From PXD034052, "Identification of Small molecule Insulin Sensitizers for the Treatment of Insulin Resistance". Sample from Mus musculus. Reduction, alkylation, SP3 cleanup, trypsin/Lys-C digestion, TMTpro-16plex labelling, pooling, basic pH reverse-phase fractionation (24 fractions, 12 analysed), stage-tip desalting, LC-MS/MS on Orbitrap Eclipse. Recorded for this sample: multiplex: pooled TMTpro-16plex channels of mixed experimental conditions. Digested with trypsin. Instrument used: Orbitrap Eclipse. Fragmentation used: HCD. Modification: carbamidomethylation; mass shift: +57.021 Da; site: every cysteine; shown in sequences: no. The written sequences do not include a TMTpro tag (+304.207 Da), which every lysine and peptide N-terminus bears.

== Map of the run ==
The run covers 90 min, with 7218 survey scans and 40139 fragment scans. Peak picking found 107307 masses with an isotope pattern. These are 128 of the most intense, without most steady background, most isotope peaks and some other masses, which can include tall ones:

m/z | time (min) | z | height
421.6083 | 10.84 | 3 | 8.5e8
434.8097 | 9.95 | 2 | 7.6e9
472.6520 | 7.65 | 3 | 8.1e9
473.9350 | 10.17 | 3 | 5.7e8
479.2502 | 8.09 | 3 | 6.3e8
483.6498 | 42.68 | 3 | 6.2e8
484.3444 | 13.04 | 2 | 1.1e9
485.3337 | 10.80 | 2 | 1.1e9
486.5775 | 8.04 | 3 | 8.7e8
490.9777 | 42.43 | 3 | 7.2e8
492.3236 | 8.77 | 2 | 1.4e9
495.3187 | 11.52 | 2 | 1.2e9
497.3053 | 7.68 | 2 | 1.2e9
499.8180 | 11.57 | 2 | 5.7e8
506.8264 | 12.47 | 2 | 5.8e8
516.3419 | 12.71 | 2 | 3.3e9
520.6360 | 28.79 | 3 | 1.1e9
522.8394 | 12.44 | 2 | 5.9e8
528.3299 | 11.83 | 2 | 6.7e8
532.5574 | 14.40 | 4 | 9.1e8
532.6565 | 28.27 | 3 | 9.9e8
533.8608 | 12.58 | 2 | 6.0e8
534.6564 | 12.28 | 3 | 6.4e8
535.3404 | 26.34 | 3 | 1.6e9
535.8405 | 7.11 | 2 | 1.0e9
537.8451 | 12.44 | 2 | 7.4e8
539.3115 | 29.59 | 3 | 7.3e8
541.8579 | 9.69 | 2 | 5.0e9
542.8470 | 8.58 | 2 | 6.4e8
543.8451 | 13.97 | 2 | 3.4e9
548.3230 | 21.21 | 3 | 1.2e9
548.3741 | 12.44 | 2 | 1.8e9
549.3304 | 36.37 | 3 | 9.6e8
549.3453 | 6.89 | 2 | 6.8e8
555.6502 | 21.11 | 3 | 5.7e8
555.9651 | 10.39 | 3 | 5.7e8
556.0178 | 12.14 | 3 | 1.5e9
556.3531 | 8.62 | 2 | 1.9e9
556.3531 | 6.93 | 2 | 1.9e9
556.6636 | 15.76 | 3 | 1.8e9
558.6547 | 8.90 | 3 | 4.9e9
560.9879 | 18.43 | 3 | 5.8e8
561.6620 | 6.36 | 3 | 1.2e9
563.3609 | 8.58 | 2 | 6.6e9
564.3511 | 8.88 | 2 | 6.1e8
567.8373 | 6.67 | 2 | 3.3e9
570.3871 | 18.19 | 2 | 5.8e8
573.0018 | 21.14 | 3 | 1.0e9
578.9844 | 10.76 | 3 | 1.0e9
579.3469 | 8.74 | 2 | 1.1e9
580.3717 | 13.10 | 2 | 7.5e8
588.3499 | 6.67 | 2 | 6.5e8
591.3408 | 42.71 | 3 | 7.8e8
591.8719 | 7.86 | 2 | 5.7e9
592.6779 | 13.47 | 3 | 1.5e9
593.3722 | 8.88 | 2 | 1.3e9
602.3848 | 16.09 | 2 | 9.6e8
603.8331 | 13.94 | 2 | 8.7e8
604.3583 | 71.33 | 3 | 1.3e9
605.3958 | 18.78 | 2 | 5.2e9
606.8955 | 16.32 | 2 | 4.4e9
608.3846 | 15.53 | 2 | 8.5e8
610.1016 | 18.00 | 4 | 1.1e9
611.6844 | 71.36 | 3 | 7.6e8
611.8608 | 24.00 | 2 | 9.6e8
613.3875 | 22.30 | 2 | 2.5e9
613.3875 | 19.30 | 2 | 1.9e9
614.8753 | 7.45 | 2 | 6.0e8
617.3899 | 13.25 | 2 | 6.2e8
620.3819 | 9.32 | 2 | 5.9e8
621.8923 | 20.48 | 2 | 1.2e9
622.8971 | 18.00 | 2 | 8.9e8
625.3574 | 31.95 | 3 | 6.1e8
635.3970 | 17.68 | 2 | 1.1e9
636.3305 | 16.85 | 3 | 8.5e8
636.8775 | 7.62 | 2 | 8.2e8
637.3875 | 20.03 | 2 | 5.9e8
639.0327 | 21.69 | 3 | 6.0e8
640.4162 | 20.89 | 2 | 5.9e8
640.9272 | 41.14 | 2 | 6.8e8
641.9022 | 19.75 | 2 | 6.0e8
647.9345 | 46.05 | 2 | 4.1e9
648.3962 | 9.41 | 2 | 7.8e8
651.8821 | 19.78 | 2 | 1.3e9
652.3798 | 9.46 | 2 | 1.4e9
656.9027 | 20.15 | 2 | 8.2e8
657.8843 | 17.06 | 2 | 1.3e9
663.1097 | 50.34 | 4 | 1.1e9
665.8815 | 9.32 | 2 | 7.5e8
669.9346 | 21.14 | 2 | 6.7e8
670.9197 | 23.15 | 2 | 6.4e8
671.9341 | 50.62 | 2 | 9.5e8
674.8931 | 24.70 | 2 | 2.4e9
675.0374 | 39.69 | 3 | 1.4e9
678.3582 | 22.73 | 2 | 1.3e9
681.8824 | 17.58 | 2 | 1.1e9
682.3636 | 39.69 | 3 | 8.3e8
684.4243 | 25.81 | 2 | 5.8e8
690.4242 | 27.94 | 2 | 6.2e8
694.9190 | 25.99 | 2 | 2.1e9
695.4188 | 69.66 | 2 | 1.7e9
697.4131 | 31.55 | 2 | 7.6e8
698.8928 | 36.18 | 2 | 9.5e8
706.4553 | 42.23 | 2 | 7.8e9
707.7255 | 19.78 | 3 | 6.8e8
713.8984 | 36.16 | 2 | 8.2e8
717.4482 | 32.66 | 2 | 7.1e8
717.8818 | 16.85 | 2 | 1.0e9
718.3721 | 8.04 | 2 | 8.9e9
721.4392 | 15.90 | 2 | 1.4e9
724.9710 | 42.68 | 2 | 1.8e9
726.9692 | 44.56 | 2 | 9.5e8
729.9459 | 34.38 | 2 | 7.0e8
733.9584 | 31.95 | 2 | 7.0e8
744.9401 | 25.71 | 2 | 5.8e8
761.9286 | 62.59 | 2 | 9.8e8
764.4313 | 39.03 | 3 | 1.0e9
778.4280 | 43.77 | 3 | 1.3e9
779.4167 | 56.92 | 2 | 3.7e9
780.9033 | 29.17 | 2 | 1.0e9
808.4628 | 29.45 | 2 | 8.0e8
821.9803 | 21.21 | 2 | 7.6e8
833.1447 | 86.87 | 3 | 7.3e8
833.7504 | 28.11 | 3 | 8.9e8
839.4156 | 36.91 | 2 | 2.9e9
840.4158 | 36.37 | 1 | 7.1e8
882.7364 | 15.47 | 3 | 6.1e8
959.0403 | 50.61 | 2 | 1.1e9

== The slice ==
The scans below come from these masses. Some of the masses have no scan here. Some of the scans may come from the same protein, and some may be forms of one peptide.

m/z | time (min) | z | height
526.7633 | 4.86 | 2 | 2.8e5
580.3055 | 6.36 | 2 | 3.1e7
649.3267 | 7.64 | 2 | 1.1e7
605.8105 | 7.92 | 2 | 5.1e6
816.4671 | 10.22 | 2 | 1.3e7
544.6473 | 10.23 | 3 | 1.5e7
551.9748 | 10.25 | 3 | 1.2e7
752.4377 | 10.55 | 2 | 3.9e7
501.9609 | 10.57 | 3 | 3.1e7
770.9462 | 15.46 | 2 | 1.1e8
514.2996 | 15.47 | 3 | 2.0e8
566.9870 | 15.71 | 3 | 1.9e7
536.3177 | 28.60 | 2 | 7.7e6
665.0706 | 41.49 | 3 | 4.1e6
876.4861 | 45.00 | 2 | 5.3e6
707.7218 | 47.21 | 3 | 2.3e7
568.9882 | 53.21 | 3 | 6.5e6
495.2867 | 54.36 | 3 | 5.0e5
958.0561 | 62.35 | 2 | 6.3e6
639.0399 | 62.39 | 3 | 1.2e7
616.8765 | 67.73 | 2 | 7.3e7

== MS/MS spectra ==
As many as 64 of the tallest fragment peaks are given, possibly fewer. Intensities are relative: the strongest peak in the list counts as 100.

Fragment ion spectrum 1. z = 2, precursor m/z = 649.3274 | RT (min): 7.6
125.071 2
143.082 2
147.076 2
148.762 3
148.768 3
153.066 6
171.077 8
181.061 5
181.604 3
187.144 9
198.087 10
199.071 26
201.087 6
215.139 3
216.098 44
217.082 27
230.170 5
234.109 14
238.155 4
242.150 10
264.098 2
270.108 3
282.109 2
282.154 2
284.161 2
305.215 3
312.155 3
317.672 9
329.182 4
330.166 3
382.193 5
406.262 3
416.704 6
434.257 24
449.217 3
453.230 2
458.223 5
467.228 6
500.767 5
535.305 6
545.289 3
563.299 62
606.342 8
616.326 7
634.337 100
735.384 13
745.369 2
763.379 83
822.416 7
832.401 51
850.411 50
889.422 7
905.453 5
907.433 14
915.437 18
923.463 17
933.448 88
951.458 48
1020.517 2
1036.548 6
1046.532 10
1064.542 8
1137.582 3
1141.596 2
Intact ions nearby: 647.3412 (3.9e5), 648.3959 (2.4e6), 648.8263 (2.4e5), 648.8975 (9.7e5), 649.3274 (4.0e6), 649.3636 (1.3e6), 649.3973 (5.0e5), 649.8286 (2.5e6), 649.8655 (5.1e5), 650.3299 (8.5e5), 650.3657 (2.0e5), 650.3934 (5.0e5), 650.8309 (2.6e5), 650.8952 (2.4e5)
Candidate: EEAESTLQS (confident, 99%)
Source protein: Vimentin (Vim, P20152)
Annotated peaks: 187.144 [int(TL-CO)]; 201.087 [int(EA)]; 215.139 [int(TL)]; 216.098 [y2-H2O]; 217.082 [y2-NH3]; 234.109 [y2]; 242.150 [int(LQ)]; 305.215 [cleaved tag]; 329.182 [y3-H2O]; 330.166 [y3-NH3]; 406.262 [a1]; 434.257 [b1]; 535.305 [a2]; 545.289 [b2-H2O]; 563.299 [b2]; 606.342 [a3]; 616.326 [b3-H2O]; 634.337 [b3]; 735.384 [a4]; 745.369 [b4-H2O]; 763.379 [b4]; 822.416 [a5]; 832.401 [b5-H2O]; 850.411 [b5]; 923.463 [a6]; 933.448 [b6-H2O]; 951.458 [b6]; 1036.548 [a7]; 1046.532 [b7-H2O]; 1064.542 [b7]

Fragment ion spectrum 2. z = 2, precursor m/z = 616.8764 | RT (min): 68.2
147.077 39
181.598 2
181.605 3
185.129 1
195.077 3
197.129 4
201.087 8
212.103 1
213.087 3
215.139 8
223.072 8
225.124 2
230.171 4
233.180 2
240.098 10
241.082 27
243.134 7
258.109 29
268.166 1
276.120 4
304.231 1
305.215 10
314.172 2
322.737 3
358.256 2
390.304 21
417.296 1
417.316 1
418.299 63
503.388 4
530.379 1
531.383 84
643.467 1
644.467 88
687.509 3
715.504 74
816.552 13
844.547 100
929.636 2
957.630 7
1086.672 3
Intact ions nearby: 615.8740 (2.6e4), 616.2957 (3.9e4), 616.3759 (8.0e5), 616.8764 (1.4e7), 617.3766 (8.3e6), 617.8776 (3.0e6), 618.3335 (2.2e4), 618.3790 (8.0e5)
Candidate: ILLAELEQ (confident, 99%)
Source protein: Vimentin (Vim, P20152)
Annotated peaks: 147.077 [y1]; 185.129 [int(LA)]; 201.087 [int(AE)]; 215.139 [int(EL-CO)]; 225.124 [int(EL-H2O)]; 243.134 [int(EL)]; 258.109 [y2-H2O]; 276.120 [y2]; 305.215 [cleaved tag]; 314.172 [int(LAE)]; 390.304 [a1]; 418.299 [b1]; 503.388 [a2]; 531.383 [b2]; 644.467 [b3]; 687.509 [a4]; 715.504 [b4]; 816.552 [a5]; 844.547 [b5]; 929.636 [a6]; 957.630 [b6]; 1086.672 [b7]

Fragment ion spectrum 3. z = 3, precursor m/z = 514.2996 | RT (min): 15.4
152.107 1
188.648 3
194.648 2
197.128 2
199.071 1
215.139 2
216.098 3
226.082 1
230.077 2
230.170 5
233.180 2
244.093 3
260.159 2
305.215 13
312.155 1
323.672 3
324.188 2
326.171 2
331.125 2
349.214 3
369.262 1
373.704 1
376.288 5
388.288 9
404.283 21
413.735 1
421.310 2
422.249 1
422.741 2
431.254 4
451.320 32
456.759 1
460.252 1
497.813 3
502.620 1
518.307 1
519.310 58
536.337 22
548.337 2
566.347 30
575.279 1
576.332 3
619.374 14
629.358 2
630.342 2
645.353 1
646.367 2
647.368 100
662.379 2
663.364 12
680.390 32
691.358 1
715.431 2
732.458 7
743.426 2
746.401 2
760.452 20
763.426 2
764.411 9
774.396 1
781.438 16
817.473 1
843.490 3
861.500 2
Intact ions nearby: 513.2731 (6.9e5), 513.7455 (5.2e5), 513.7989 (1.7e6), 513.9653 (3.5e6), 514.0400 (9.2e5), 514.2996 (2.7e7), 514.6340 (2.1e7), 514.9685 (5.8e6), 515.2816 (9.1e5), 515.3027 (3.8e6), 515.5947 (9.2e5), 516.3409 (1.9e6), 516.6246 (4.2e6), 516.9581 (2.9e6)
Candidate: VDQLTNDK (confident, 99%)
Source protein: Vimentin (Vim, P20152)
Annotated peaks: 197.128 [int(LT-H2O)]; 215.139 [int(LT)]; 216.098 [int(TN)]; 230.077 [int(ND)]; 244.093 [int(DQ)]; 305.215 [cleaved tag]; 331.125 [int(TND)]; 376.288 [a1]; 404.283 [b1]; 451.320 [y1]; 519.310 [b2]; 548.337 [y2-H2O]; 566.347 [y2]; 619.374 [a3]; 629.358 [b3-H2O]; 630.342 [b3-NH3]; 647.368 [b3]; 662.379 [y3-H2O]; 663.364 [y3-NH3]; 680.390 [y3]; 732.458 [a4]; 743.426 [b4-NH3]; 760.452 [b4]; 763.426 [y4-H2O]; 764.411 [y4-NH3]; 781.438 [y4]; 843.490 [b5-H2O]; 861.500 [b5]

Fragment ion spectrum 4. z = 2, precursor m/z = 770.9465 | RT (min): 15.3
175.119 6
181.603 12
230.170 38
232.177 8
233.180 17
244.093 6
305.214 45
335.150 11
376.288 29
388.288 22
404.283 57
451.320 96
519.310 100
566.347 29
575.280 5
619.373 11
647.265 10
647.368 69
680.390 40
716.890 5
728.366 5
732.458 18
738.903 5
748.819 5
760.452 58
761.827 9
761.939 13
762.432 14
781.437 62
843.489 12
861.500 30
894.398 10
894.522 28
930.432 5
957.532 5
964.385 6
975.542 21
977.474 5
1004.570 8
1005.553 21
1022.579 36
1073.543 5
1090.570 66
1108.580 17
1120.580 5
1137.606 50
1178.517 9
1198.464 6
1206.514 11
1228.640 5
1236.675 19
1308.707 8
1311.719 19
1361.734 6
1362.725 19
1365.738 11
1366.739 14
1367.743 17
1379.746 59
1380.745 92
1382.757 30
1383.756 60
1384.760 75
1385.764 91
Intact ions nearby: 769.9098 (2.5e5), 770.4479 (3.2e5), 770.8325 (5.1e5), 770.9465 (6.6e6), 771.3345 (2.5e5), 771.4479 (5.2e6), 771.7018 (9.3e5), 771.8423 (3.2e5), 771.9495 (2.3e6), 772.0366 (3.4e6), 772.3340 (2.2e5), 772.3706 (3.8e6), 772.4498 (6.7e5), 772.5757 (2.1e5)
Same neutral mass as scan 3, at another charge and at about the same time. The peaks in common include that scan's b2, b3, b4, b5, y1, y2, y3 and y4.
Candidate: VDQLTNDK (confident, 99%)
Source protein: Vimentin (Vim, P20152)
Annotated peaks: 244.093 [int(DQ)]; 305.214 [cleaved tag]; 376.288 [a1]; 404.283 [b1]; 451.320 [y1]; 519.310 [b2]; 566.347 [y2]; 619.373 [a3]; 647.368 [b3]; 680.390 [y3]; 732.458 [a4]; 760.452 [b4]; 761.939 [prec-H2O++]; 762.432 [prec-NH3++]; 781.437 [y4]; 843.489 [b5-H2O]; 861.500 [b5]; 894.522 [y5]; 957.532 [b6-H2O]; 975.542 [b6]; 1004.570 [y6-H2O]; 1005.553 [y6-NH3]; 1022.579 [y6]; 1073.543 [b7-NH3]; 1090.570 [b7]; 1120.580 [y7-NH3]; 1137.606 [y7]

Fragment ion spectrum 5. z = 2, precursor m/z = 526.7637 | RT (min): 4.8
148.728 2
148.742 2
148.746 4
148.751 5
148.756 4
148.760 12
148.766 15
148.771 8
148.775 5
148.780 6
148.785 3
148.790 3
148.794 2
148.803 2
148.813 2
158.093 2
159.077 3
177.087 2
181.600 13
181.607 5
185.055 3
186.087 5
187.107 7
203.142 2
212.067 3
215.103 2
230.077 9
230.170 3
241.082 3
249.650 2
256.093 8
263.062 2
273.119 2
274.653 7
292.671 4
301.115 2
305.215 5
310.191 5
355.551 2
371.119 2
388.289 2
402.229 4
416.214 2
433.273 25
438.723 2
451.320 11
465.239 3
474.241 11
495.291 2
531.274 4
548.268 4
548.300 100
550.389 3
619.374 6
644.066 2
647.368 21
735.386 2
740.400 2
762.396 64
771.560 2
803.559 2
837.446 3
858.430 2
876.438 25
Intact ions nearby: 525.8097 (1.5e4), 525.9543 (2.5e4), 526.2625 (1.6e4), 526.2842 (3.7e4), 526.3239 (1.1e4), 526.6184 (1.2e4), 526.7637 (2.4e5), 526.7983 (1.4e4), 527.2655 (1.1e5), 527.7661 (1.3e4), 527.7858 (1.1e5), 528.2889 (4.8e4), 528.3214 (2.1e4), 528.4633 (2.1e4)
Candidate: QDVDNAS (probable, 95%)
Source protein: Vimentin (Vim, P20152)
Annotated peaks: 158.093 [int(NA-CO)]; 159.077 [y2-H2O]; 177.087 [y2]; 186.087 [int(NA)]; 187.107 [int(DV-CO)]; 215.103 [int(DV)]; 230.077 [int(DN)]; 273.119 [y3-H2O]; 301.115 [int(DNA)]; 305.215 [cleaved tag]; 433.273 [b1]; 531.274 [b2-NH3]; 548.300 [b2]; 619.374 [a3]; 647.368 [b3]; 762.396 [b4]; 858.430 [b5-H2O]; 876.438 [b5]

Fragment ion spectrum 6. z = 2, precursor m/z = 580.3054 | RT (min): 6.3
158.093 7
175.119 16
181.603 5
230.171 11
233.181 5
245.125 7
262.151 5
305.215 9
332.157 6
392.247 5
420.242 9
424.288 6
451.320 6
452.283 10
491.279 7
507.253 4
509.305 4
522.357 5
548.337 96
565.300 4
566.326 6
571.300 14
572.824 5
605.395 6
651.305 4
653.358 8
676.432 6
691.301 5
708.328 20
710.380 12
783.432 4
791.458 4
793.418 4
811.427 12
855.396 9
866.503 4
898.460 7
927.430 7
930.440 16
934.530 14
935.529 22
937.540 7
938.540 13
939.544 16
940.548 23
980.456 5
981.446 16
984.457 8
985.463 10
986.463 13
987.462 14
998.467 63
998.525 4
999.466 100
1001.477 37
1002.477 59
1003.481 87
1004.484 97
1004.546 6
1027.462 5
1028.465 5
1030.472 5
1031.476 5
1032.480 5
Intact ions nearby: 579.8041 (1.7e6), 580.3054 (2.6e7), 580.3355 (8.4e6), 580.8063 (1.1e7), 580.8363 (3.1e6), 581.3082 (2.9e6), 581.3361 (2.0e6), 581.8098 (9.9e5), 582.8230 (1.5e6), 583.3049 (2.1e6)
Candidate: FGGSGTSSR (confident, 99%)
Source protein: Vimentin (Vim, P20152)
Annotated peaks: 158.093 [y1-NH3]; 175.119 [y1]; 245.125 [y2-NH3]; 262.151 [y2]; 305.215 [cleaved tag]; 332.157 [y3-NH3]; 424.288 [a1]; 452.283 [b1]; 507.253 [y5]; 509.305 [b2]; 566.326 [b3]; 571.300 [prec-H2O++]; 651.305 [y7]; 653.358 [b4]; 691.301 [y8-NH3]; 708.328 [y8]; 710.380 [b5]; 783.432 [a6]; 793.418 [b6-H2O]; 811.427 [b6]; 898.460 [b7]

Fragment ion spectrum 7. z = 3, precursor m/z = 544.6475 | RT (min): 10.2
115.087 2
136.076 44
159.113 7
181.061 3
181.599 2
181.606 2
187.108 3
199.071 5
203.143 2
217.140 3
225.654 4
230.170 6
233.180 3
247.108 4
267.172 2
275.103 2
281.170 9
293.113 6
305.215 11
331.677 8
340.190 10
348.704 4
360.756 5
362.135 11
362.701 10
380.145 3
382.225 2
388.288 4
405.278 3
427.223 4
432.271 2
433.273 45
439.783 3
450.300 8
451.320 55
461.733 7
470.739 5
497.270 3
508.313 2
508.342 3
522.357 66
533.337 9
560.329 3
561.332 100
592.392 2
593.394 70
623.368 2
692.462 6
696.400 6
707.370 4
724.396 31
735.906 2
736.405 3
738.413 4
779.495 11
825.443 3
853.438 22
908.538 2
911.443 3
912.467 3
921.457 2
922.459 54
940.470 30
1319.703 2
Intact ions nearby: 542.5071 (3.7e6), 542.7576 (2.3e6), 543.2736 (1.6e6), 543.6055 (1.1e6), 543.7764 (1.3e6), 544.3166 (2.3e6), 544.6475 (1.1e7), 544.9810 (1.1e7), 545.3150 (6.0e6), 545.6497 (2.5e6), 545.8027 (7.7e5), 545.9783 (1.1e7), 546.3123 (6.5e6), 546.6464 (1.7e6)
Candidate: QQYESVAAK (confident, 99%)
Source protein: Vimentin (Vim, P20152)
Annotated peaks: 136.076 [Imm-Y]; 159.113 [int(SV-CO)]; 187.108 [int(SV)]; 275.103 [int(YE-H2O)]; 293.113 [int(YE)]; 305.215 [cleaved tag]; 362.135 [int(YES-H2O)]; 380.145 [int(YES)]; 405.278 [a1]; 433.273 [b1]; 451.320 [y1]; 522.357 [y2]; 533.337 [a2]; 561.332 [b2]; 593.394 [y3]; 692.462 [y4]; 696.400 [a3]; 707.370 [b3-NH3]; 724.396 [b3]; 779.495 [y5]; 825.443 [a4]; 853.438 [b4]; 908.538 [y6]; 922.459 [b5-H2O]; 940.470 [b5]

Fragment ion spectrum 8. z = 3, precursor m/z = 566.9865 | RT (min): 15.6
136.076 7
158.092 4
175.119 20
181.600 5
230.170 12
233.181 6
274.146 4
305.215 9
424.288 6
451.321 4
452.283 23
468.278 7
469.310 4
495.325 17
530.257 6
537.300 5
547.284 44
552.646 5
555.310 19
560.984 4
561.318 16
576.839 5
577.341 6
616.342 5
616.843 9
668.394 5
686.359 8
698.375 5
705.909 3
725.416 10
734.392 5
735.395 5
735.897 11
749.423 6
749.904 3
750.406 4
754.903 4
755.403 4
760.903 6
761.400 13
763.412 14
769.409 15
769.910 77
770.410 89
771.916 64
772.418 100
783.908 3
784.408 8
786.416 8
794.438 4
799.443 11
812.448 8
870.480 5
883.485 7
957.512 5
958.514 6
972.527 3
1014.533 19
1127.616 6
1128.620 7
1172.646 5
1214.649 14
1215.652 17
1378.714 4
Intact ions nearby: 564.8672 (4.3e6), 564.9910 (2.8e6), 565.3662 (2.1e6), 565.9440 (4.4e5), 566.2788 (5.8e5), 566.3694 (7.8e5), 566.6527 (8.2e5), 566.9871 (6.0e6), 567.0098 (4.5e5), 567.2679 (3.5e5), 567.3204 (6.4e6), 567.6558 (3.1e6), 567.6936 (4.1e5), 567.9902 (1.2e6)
Candidate: YSLGSALRPSTSR (confident, 99%)
Source protein: Vimentin (Vim, P20152)
Annotated peaks: 136.076 [Imm-Y]; 158.092 [y1-NH3]; 175.119 [y1]; 274.146 [y5++]; 305.215 [cleaved tag]; 468.278 [b1]; 530.257 [y5-NH3]; 537.300 [b2-H2O]; 547.284 [y5]; 555.310 [b2]; 560.984 [prec-H2O+++]; 576.839 [b8++]; 577.341 [b8++ isotope]; 616.342 [y12++]; 668.394 [b3]; 686.359 [y6-NH3]; 725.416 [b4]; 794.438 [b5-H2O]; 799.443 [y7-NH3]; 812.448 [b5]; 870.480 [y8-NH3]; 883.485 [b6]; 957.512 [y9-NH3]; 958.514 [y9-NH3 isotope]; 1014.533 [y10-NH3]; 1127.616 [y11-NH3]; 1128.620 [y11-NH3 isotope]; 1214.649 [y12-NH3]; 1215.652 [y12-NH3 isotope]

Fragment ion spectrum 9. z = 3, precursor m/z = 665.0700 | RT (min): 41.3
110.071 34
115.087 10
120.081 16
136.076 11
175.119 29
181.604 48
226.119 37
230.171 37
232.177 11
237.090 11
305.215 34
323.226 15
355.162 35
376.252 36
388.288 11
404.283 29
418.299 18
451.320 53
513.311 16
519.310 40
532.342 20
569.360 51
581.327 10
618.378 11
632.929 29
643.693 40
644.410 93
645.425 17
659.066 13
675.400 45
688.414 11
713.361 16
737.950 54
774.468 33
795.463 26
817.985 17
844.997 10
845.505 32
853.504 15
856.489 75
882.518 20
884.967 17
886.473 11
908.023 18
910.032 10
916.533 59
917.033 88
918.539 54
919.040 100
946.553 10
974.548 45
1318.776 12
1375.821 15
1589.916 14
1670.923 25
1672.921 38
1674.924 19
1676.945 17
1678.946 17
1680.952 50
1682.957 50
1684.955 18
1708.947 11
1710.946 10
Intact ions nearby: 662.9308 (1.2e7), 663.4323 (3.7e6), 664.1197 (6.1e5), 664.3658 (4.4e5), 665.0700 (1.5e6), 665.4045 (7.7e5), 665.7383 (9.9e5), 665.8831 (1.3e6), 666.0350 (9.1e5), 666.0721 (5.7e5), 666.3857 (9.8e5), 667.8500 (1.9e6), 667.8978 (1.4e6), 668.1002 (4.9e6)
Candidate: VDVSKPDLTAALR (confident, 99%)
Source protein: Vimentin (Vim, P20152)
Annotated peaks: 175.119 [y1]; 305.215 [cleaved tag]; 404.283 [b1]; 513.311 [y5-H2O]; 519.310 [b2]; 569.360 [b5++]; 618.378 [b3]; 644.410 [y6]; 659.066 [prec-H2O+++]; 675.400 [b7++]; 688.414 [y10++]; 737.950 [y11++]; 795.463 [y12++]; 817.985 [b10++]; 844.997 [b11-NH3++]; 853.504 [b11++]; 856.489 [y8]; 1375.821 [y10]; 1589.916 [y12]

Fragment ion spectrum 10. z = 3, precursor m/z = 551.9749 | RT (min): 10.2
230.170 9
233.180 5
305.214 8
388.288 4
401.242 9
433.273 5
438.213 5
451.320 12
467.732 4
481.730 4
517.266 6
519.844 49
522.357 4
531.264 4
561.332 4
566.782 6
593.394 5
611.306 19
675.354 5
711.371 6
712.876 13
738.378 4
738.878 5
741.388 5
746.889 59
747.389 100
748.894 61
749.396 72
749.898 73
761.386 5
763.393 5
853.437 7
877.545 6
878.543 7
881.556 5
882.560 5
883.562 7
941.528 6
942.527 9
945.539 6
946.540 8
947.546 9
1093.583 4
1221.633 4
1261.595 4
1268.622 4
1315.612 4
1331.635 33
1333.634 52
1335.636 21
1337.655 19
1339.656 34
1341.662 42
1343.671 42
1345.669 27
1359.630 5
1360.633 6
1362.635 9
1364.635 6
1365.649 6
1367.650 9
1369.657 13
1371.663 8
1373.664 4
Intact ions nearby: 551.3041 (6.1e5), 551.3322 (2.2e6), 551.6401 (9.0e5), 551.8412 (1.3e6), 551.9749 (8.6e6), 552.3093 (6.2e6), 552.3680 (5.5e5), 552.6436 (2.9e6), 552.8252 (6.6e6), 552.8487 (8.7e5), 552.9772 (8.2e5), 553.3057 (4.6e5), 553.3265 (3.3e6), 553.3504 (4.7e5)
Candidate: unidentified

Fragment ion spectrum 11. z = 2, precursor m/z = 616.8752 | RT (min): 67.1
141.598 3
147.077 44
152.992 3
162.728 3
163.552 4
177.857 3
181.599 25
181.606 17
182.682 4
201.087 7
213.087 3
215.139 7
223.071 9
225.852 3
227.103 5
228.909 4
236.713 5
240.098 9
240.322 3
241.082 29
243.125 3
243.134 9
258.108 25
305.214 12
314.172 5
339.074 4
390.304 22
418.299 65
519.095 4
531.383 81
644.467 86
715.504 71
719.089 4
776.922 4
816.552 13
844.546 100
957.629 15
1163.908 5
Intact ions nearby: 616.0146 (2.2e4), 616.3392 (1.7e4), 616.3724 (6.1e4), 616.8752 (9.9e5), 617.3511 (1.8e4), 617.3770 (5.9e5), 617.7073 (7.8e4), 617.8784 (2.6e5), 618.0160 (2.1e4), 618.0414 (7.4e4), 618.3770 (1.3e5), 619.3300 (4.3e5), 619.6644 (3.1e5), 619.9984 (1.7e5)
Same precursor as scan 2. Recurring here: scan 2's b1, b2, b3, b4, b5, b6 and y1.
Candidate: ILLAELEQ (confident, 99%)
Source protein: Vimentin (Vim, P20152)
Annotated peaks: 147.077 [y1]; 201.087 [int(AE)]; 215.139 [int(EL-CO)]; 243.134 [int(EL)]; 258.108 [y2-H2O]; 305.214 [cleaved tag]; 314.172 [int(LAE)]; 390.304 [a1]; 418.299 [b1]; 531.383 [b2]; 644.467 [b3]; 715.504 [b4]; 816.552 [a5]; 844.546 [b5]; 957.629 [b6]

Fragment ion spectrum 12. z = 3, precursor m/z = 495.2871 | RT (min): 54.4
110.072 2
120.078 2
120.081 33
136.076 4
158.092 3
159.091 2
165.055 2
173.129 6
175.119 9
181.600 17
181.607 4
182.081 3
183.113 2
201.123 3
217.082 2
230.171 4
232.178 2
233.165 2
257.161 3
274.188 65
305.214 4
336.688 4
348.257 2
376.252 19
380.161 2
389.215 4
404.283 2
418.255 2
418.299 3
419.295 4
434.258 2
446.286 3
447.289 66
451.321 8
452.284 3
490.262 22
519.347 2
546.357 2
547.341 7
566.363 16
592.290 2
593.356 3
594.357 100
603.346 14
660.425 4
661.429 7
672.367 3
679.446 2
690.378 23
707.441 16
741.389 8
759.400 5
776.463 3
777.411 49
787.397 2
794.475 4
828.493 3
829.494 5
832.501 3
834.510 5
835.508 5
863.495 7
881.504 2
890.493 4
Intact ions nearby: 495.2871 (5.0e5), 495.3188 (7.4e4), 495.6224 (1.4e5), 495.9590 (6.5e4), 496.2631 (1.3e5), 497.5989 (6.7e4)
Candidate: AAFLSSLTDVR (confident, 99%)
Source protein: Vacuolar protein sorting-associated protein 51 homolog (Vps51, Q3UVL4)
Annotated peaks: 120.081 [Imm-F]; 158.092 [y1-NH3]; 173.129 [int(LS-CO)]; 175.119 [y1]; 183.113 [int(LS-H2O)]; 201.123 [int(LS)]; 217.082 [int(TD)]; 257.161 [y2-NH3]; 274.188 [y2]; 305.214 [cleaved tag]; 336.688 [y6-H2O++]; 348.257 [a1]; 376.252 [b1]; 389.215 [y3]; 419.295 [a2]; 447.289 [b2]; 490.262 [y4]; 566.363 [a3]; 594.357 [b3]; 603.346 [y5]; 672.367 [y6-H2O]; 679.446 [a4]; 690.378 [y6]; 707.441 [b4]; 759.400 [y7-H2O]; 776.463 [b5-H2O]; 777.411 [y7]; 794.475 [b5]; 863.495 [b6-H2O]; 881.504 [b6]; 890.493 [y8]

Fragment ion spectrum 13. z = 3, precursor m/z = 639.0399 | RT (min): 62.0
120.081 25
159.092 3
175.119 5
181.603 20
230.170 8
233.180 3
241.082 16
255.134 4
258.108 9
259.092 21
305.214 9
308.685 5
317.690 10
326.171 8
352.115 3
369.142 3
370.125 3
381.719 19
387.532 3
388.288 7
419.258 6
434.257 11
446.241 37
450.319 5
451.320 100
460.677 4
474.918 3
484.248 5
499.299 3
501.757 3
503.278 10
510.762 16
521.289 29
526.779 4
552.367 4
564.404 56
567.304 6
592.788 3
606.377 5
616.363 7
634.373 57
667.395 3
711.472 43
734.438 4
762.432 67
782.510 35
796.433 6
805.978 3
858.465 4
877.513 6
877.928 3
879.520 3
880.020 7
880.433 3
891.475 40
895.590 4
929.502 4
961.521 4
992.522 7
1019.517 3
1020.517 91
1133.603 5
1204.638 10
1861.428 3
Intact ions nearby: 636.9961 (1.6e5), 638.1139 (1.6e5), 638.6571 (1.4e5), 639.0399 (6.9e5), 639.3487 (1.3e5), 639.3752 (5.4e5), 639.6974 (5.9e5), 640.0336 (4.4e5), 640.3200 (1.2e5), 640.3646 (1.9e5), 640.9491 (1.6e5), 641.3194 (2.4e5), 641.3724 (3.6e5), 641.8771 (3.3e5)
Candidate: ESLQEEIAFLK (confident, 99%)
Source protein: Vimentin (Vim, P20152)
Annotated peaks: 120.081 [Imm-F]; 241.082 [int(EE-H2O)]; 258.108 [int(QE)]; 259.092 [int(EE)]; 305.214 [cleaved tag]; 434.257 [b1]; 451.320 [y1]; 503.278 [b2-H2O]; 521.289 [b2]; 564.404 [y2]; 606.377 [a3]; 616.363 [b3-H2O]; 634.373 [b3]; 711.472 [y3]; 734.438 [a4]; 762.432 [b4]; 782.510 [y4]; 891.475 [b5]; 895.590 [y5]; 992.522 [a6]; 1020.517 [b6]; 1133.603 [b7]; 1204.638 [b8]

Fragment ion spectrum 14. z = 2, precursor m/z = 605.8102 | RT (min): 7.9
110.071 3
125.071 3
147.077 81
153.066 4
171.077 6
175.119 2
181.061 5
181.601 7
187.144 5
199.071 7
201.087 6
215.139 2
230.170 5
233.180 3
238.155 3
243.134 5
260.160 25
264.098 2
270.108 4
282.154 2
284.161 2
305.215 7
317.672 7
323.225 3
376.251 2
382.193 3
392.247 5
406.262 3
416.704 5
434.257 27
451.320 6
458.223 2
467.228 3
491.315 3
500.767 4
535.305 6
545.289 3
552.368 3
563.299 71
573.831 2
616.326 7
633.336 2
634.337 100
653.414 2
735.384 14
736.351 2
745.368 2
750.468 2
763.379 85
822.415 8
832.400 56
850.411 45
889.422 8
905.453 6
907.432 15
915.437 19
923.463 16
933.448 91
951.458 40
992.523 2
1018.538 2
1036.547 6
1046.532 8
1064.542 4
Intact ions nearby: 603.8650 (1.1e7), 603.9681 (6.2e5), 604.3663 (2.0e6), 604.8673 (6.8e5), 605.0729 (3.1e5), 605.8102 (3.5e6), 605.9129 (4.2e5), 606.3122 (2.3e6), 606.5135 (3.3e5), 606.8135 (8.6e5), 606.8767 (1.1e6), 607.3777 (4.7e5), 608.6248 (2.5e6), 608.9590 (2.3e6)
Against scan 1, this peptide measures about 87.03 Da lighter. Shared peaks include scan 1's b1, b2, b3, b4, b5, b6 and b7. Moved by the same mass: scan 1's y2 to 147.077 (y1 here).
Candidate: EEAESTLQ (confident, 99%)
Source protein: Vimentin (Vim, P20152)
Annotated peaks: 147.077 [y1]; 187.144 [int(TL-CO)]; 201.087 [int(EA)]; 215.139 [int(TL)]; 243.134 [y2-NH3]; 260.160 [y2]; 305.215 [cleaved tag]; 406.262 [a1]; 434.257 [b1]; 535.305 [a2]; 545.289 [b2-H2O]; 563.299 [b2]; 616.326 [b3-H2O]; 634.337 [b3]; 735.384 [a4]; 745.368 [b4-H2O]; 763.379 [b4]; 822.415 [a5]; 832.400 [b5-H2O]; 850.411 [b5]; 923.463 [a6]; 933.448 [b6-H2O]; 951.458 [b6]; 1036.547 [a7]; 1046.532 [b7-H2O]; 1064.542 [b7]

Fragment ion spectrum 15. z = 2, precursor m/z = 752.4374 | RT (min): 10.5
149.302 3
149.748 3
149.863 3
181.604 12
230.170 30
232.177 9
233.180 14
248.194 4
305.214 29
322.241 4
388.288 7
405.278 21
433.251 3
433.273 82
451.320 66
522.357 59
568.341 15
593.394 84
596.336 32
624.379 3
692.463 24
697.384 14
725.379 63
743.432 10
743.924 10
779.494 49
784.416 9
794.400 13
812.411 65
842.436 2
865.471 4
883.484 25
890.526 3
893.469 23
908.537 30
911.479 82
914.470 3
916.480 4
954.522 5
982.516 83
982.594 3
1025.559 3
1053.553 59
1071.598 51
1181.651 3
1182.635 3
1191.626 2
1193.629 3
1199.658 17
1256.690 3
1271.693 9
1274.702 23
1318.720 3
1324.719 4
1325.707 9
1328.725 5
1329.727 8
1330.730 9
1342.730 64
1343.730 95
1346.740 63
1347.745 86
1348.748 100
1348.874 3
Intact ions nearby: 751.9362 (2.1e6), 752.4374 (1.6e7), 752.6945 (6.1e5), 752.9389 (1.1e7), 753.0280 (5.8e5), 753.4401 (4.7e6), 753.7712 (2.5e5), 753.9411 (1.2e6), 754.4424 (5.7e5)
Against scan 7, this peptide measures about 128.06 Da lighter. Recurring here: scan 7's b1, y1, y2, y3, y4, y5 and y6. Shifted by that mass: scan 7's b3 to 596.336 (b2 here), b4 to 725.379 (b3 here), b5 to 812.411 (b4 here).
Candidate: QYESVAAK (confident, 99%)
Source protein: Vimentin (Vim, P20152)
Annotated peaks: 305.214 [cleaved tag]; 405.278 [a1]; 433.273 [b1]; 451.320 [y1]; 522.357 [y2]; 568.341 [a2]; 593.394 [y3]; 596.336 [b2]; 692.463 [y4]; 697.384 [a3]; 725.379 [b3]; 743.432 [prec-H2O++]; 743.924 [prec-NH3++]; 779.494 [y5]; 784.416 [a4]; 794.400 [b4-H2O]; 812.411 [b4]; 883.484 [a5]; 890.526 [y6-H2O]; 893.469 [b5-H2O]; 908.537 [y6]; 911.479 [b5]; 954.522 [a6]; 982.516 [b6]; 1025.559 [a7]; 1053.553 [b7]; 1071.598 [y7]

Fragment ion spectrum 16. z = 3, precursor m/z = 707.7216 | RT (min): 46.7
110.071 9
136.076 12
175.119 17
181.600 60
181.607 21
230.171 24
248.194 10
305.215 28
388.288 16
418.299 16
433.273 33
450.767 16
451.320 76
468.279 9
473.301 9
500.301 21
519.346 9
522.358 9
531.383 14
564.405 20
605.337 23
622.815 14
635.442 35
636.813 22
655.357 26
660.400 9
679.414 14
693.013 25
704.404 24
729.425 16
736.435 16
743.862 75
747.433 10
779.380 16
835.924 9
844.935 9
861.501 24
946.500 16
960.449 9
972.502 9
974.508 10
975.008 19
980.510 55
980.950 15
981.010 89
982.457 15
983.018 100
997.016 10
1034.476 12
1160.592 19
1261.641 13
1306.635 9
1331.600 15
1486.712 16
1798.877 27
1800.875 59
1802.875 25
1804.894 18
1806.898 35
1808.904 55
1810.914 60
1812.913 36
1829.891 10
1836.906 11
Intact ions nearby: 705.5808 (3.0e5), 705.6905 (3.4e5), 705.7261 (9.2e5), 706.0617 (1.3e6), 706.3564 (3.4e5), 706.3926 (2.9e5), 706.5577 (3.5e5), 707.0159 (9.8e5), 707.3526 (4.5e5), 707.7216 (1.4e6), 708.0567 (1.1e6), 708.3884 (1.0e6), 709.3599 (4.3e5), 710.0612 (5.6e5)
Candidate: QVQSLTCEVDALK with a sodium ion in place of a proton (+21.982 Da) (unlocalised) (probable, 90%)
Source protein: Vimentin (Vim, P20152)
Annotated peaks: 305.215 [cleaved tag]; 433.273 [b1]; 451.320 [y1]; 564.405 [y2]; 622.815 [y8-NH3++]; 635.442 [y3]; 660.400 [b3]; 729.425 [b4-H2O]; 747.433 [b4]; 1160.592 [y7]; 1261.641 [y8]; 1486.712 [b10]

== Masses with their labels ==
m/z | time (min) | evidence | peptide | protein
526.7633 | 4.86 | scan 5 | QDVDNAS | Vim
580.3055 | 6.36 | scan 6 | FGGSGTSSR | Vim
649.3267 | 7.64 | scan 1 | EEAESTLQS | Vim
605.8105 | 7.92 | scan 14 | EEAESTLQ | Vim
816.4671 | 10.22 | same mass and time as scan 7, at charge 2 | QQYESVAAK | Vim
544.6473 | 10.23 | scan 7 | QQYESVAAK | Vim
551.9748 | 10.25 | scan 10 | unknown | -
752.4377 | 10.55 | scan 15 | QYESVAAK | Vim
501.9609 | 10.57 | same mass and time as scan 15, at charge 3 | QYESVAAK | Vim
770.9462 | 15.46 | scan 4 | VDQLTNDK | Vim
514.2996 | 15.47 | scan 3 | VDQLTNDK | Vim
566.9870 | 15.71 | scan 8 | YSLGSALRPSTSR | Vim
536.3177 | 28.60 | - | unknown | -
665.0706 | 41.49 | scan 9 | VDVSKPDLTAALR | Vim
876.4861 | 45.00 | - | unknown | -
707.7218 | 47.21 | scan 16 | QVQSLTCEVDALK + a sodium ion in place of a proton (+21.982 Da) (site open) | Vim
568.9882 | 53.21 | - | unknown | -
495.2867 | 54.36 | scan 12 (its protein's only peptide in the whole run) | AAFLSSLTDVR | Vps51 (rests on one peptide)
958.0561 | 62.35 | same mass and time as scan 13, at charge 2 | ESLQEEIAFLK | Vim
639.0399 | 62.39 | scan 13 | ESLQEEIAFLK | Vim
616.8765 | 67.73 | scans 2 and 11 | ILLAELEQ | Vim

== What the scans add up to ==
- Scans 1, 2, 3, 4, 5, 6, 7, 8, 9, 11, 13, 14, 15 and 16: 12 peptides of Vimentin (Vim, P20152). These scans cover residues 15-23, 38-50, 130-137, 161-168, 197-205, 208-214, 225-235, 258-270, 274-282 and 322-334 of its 466 residues.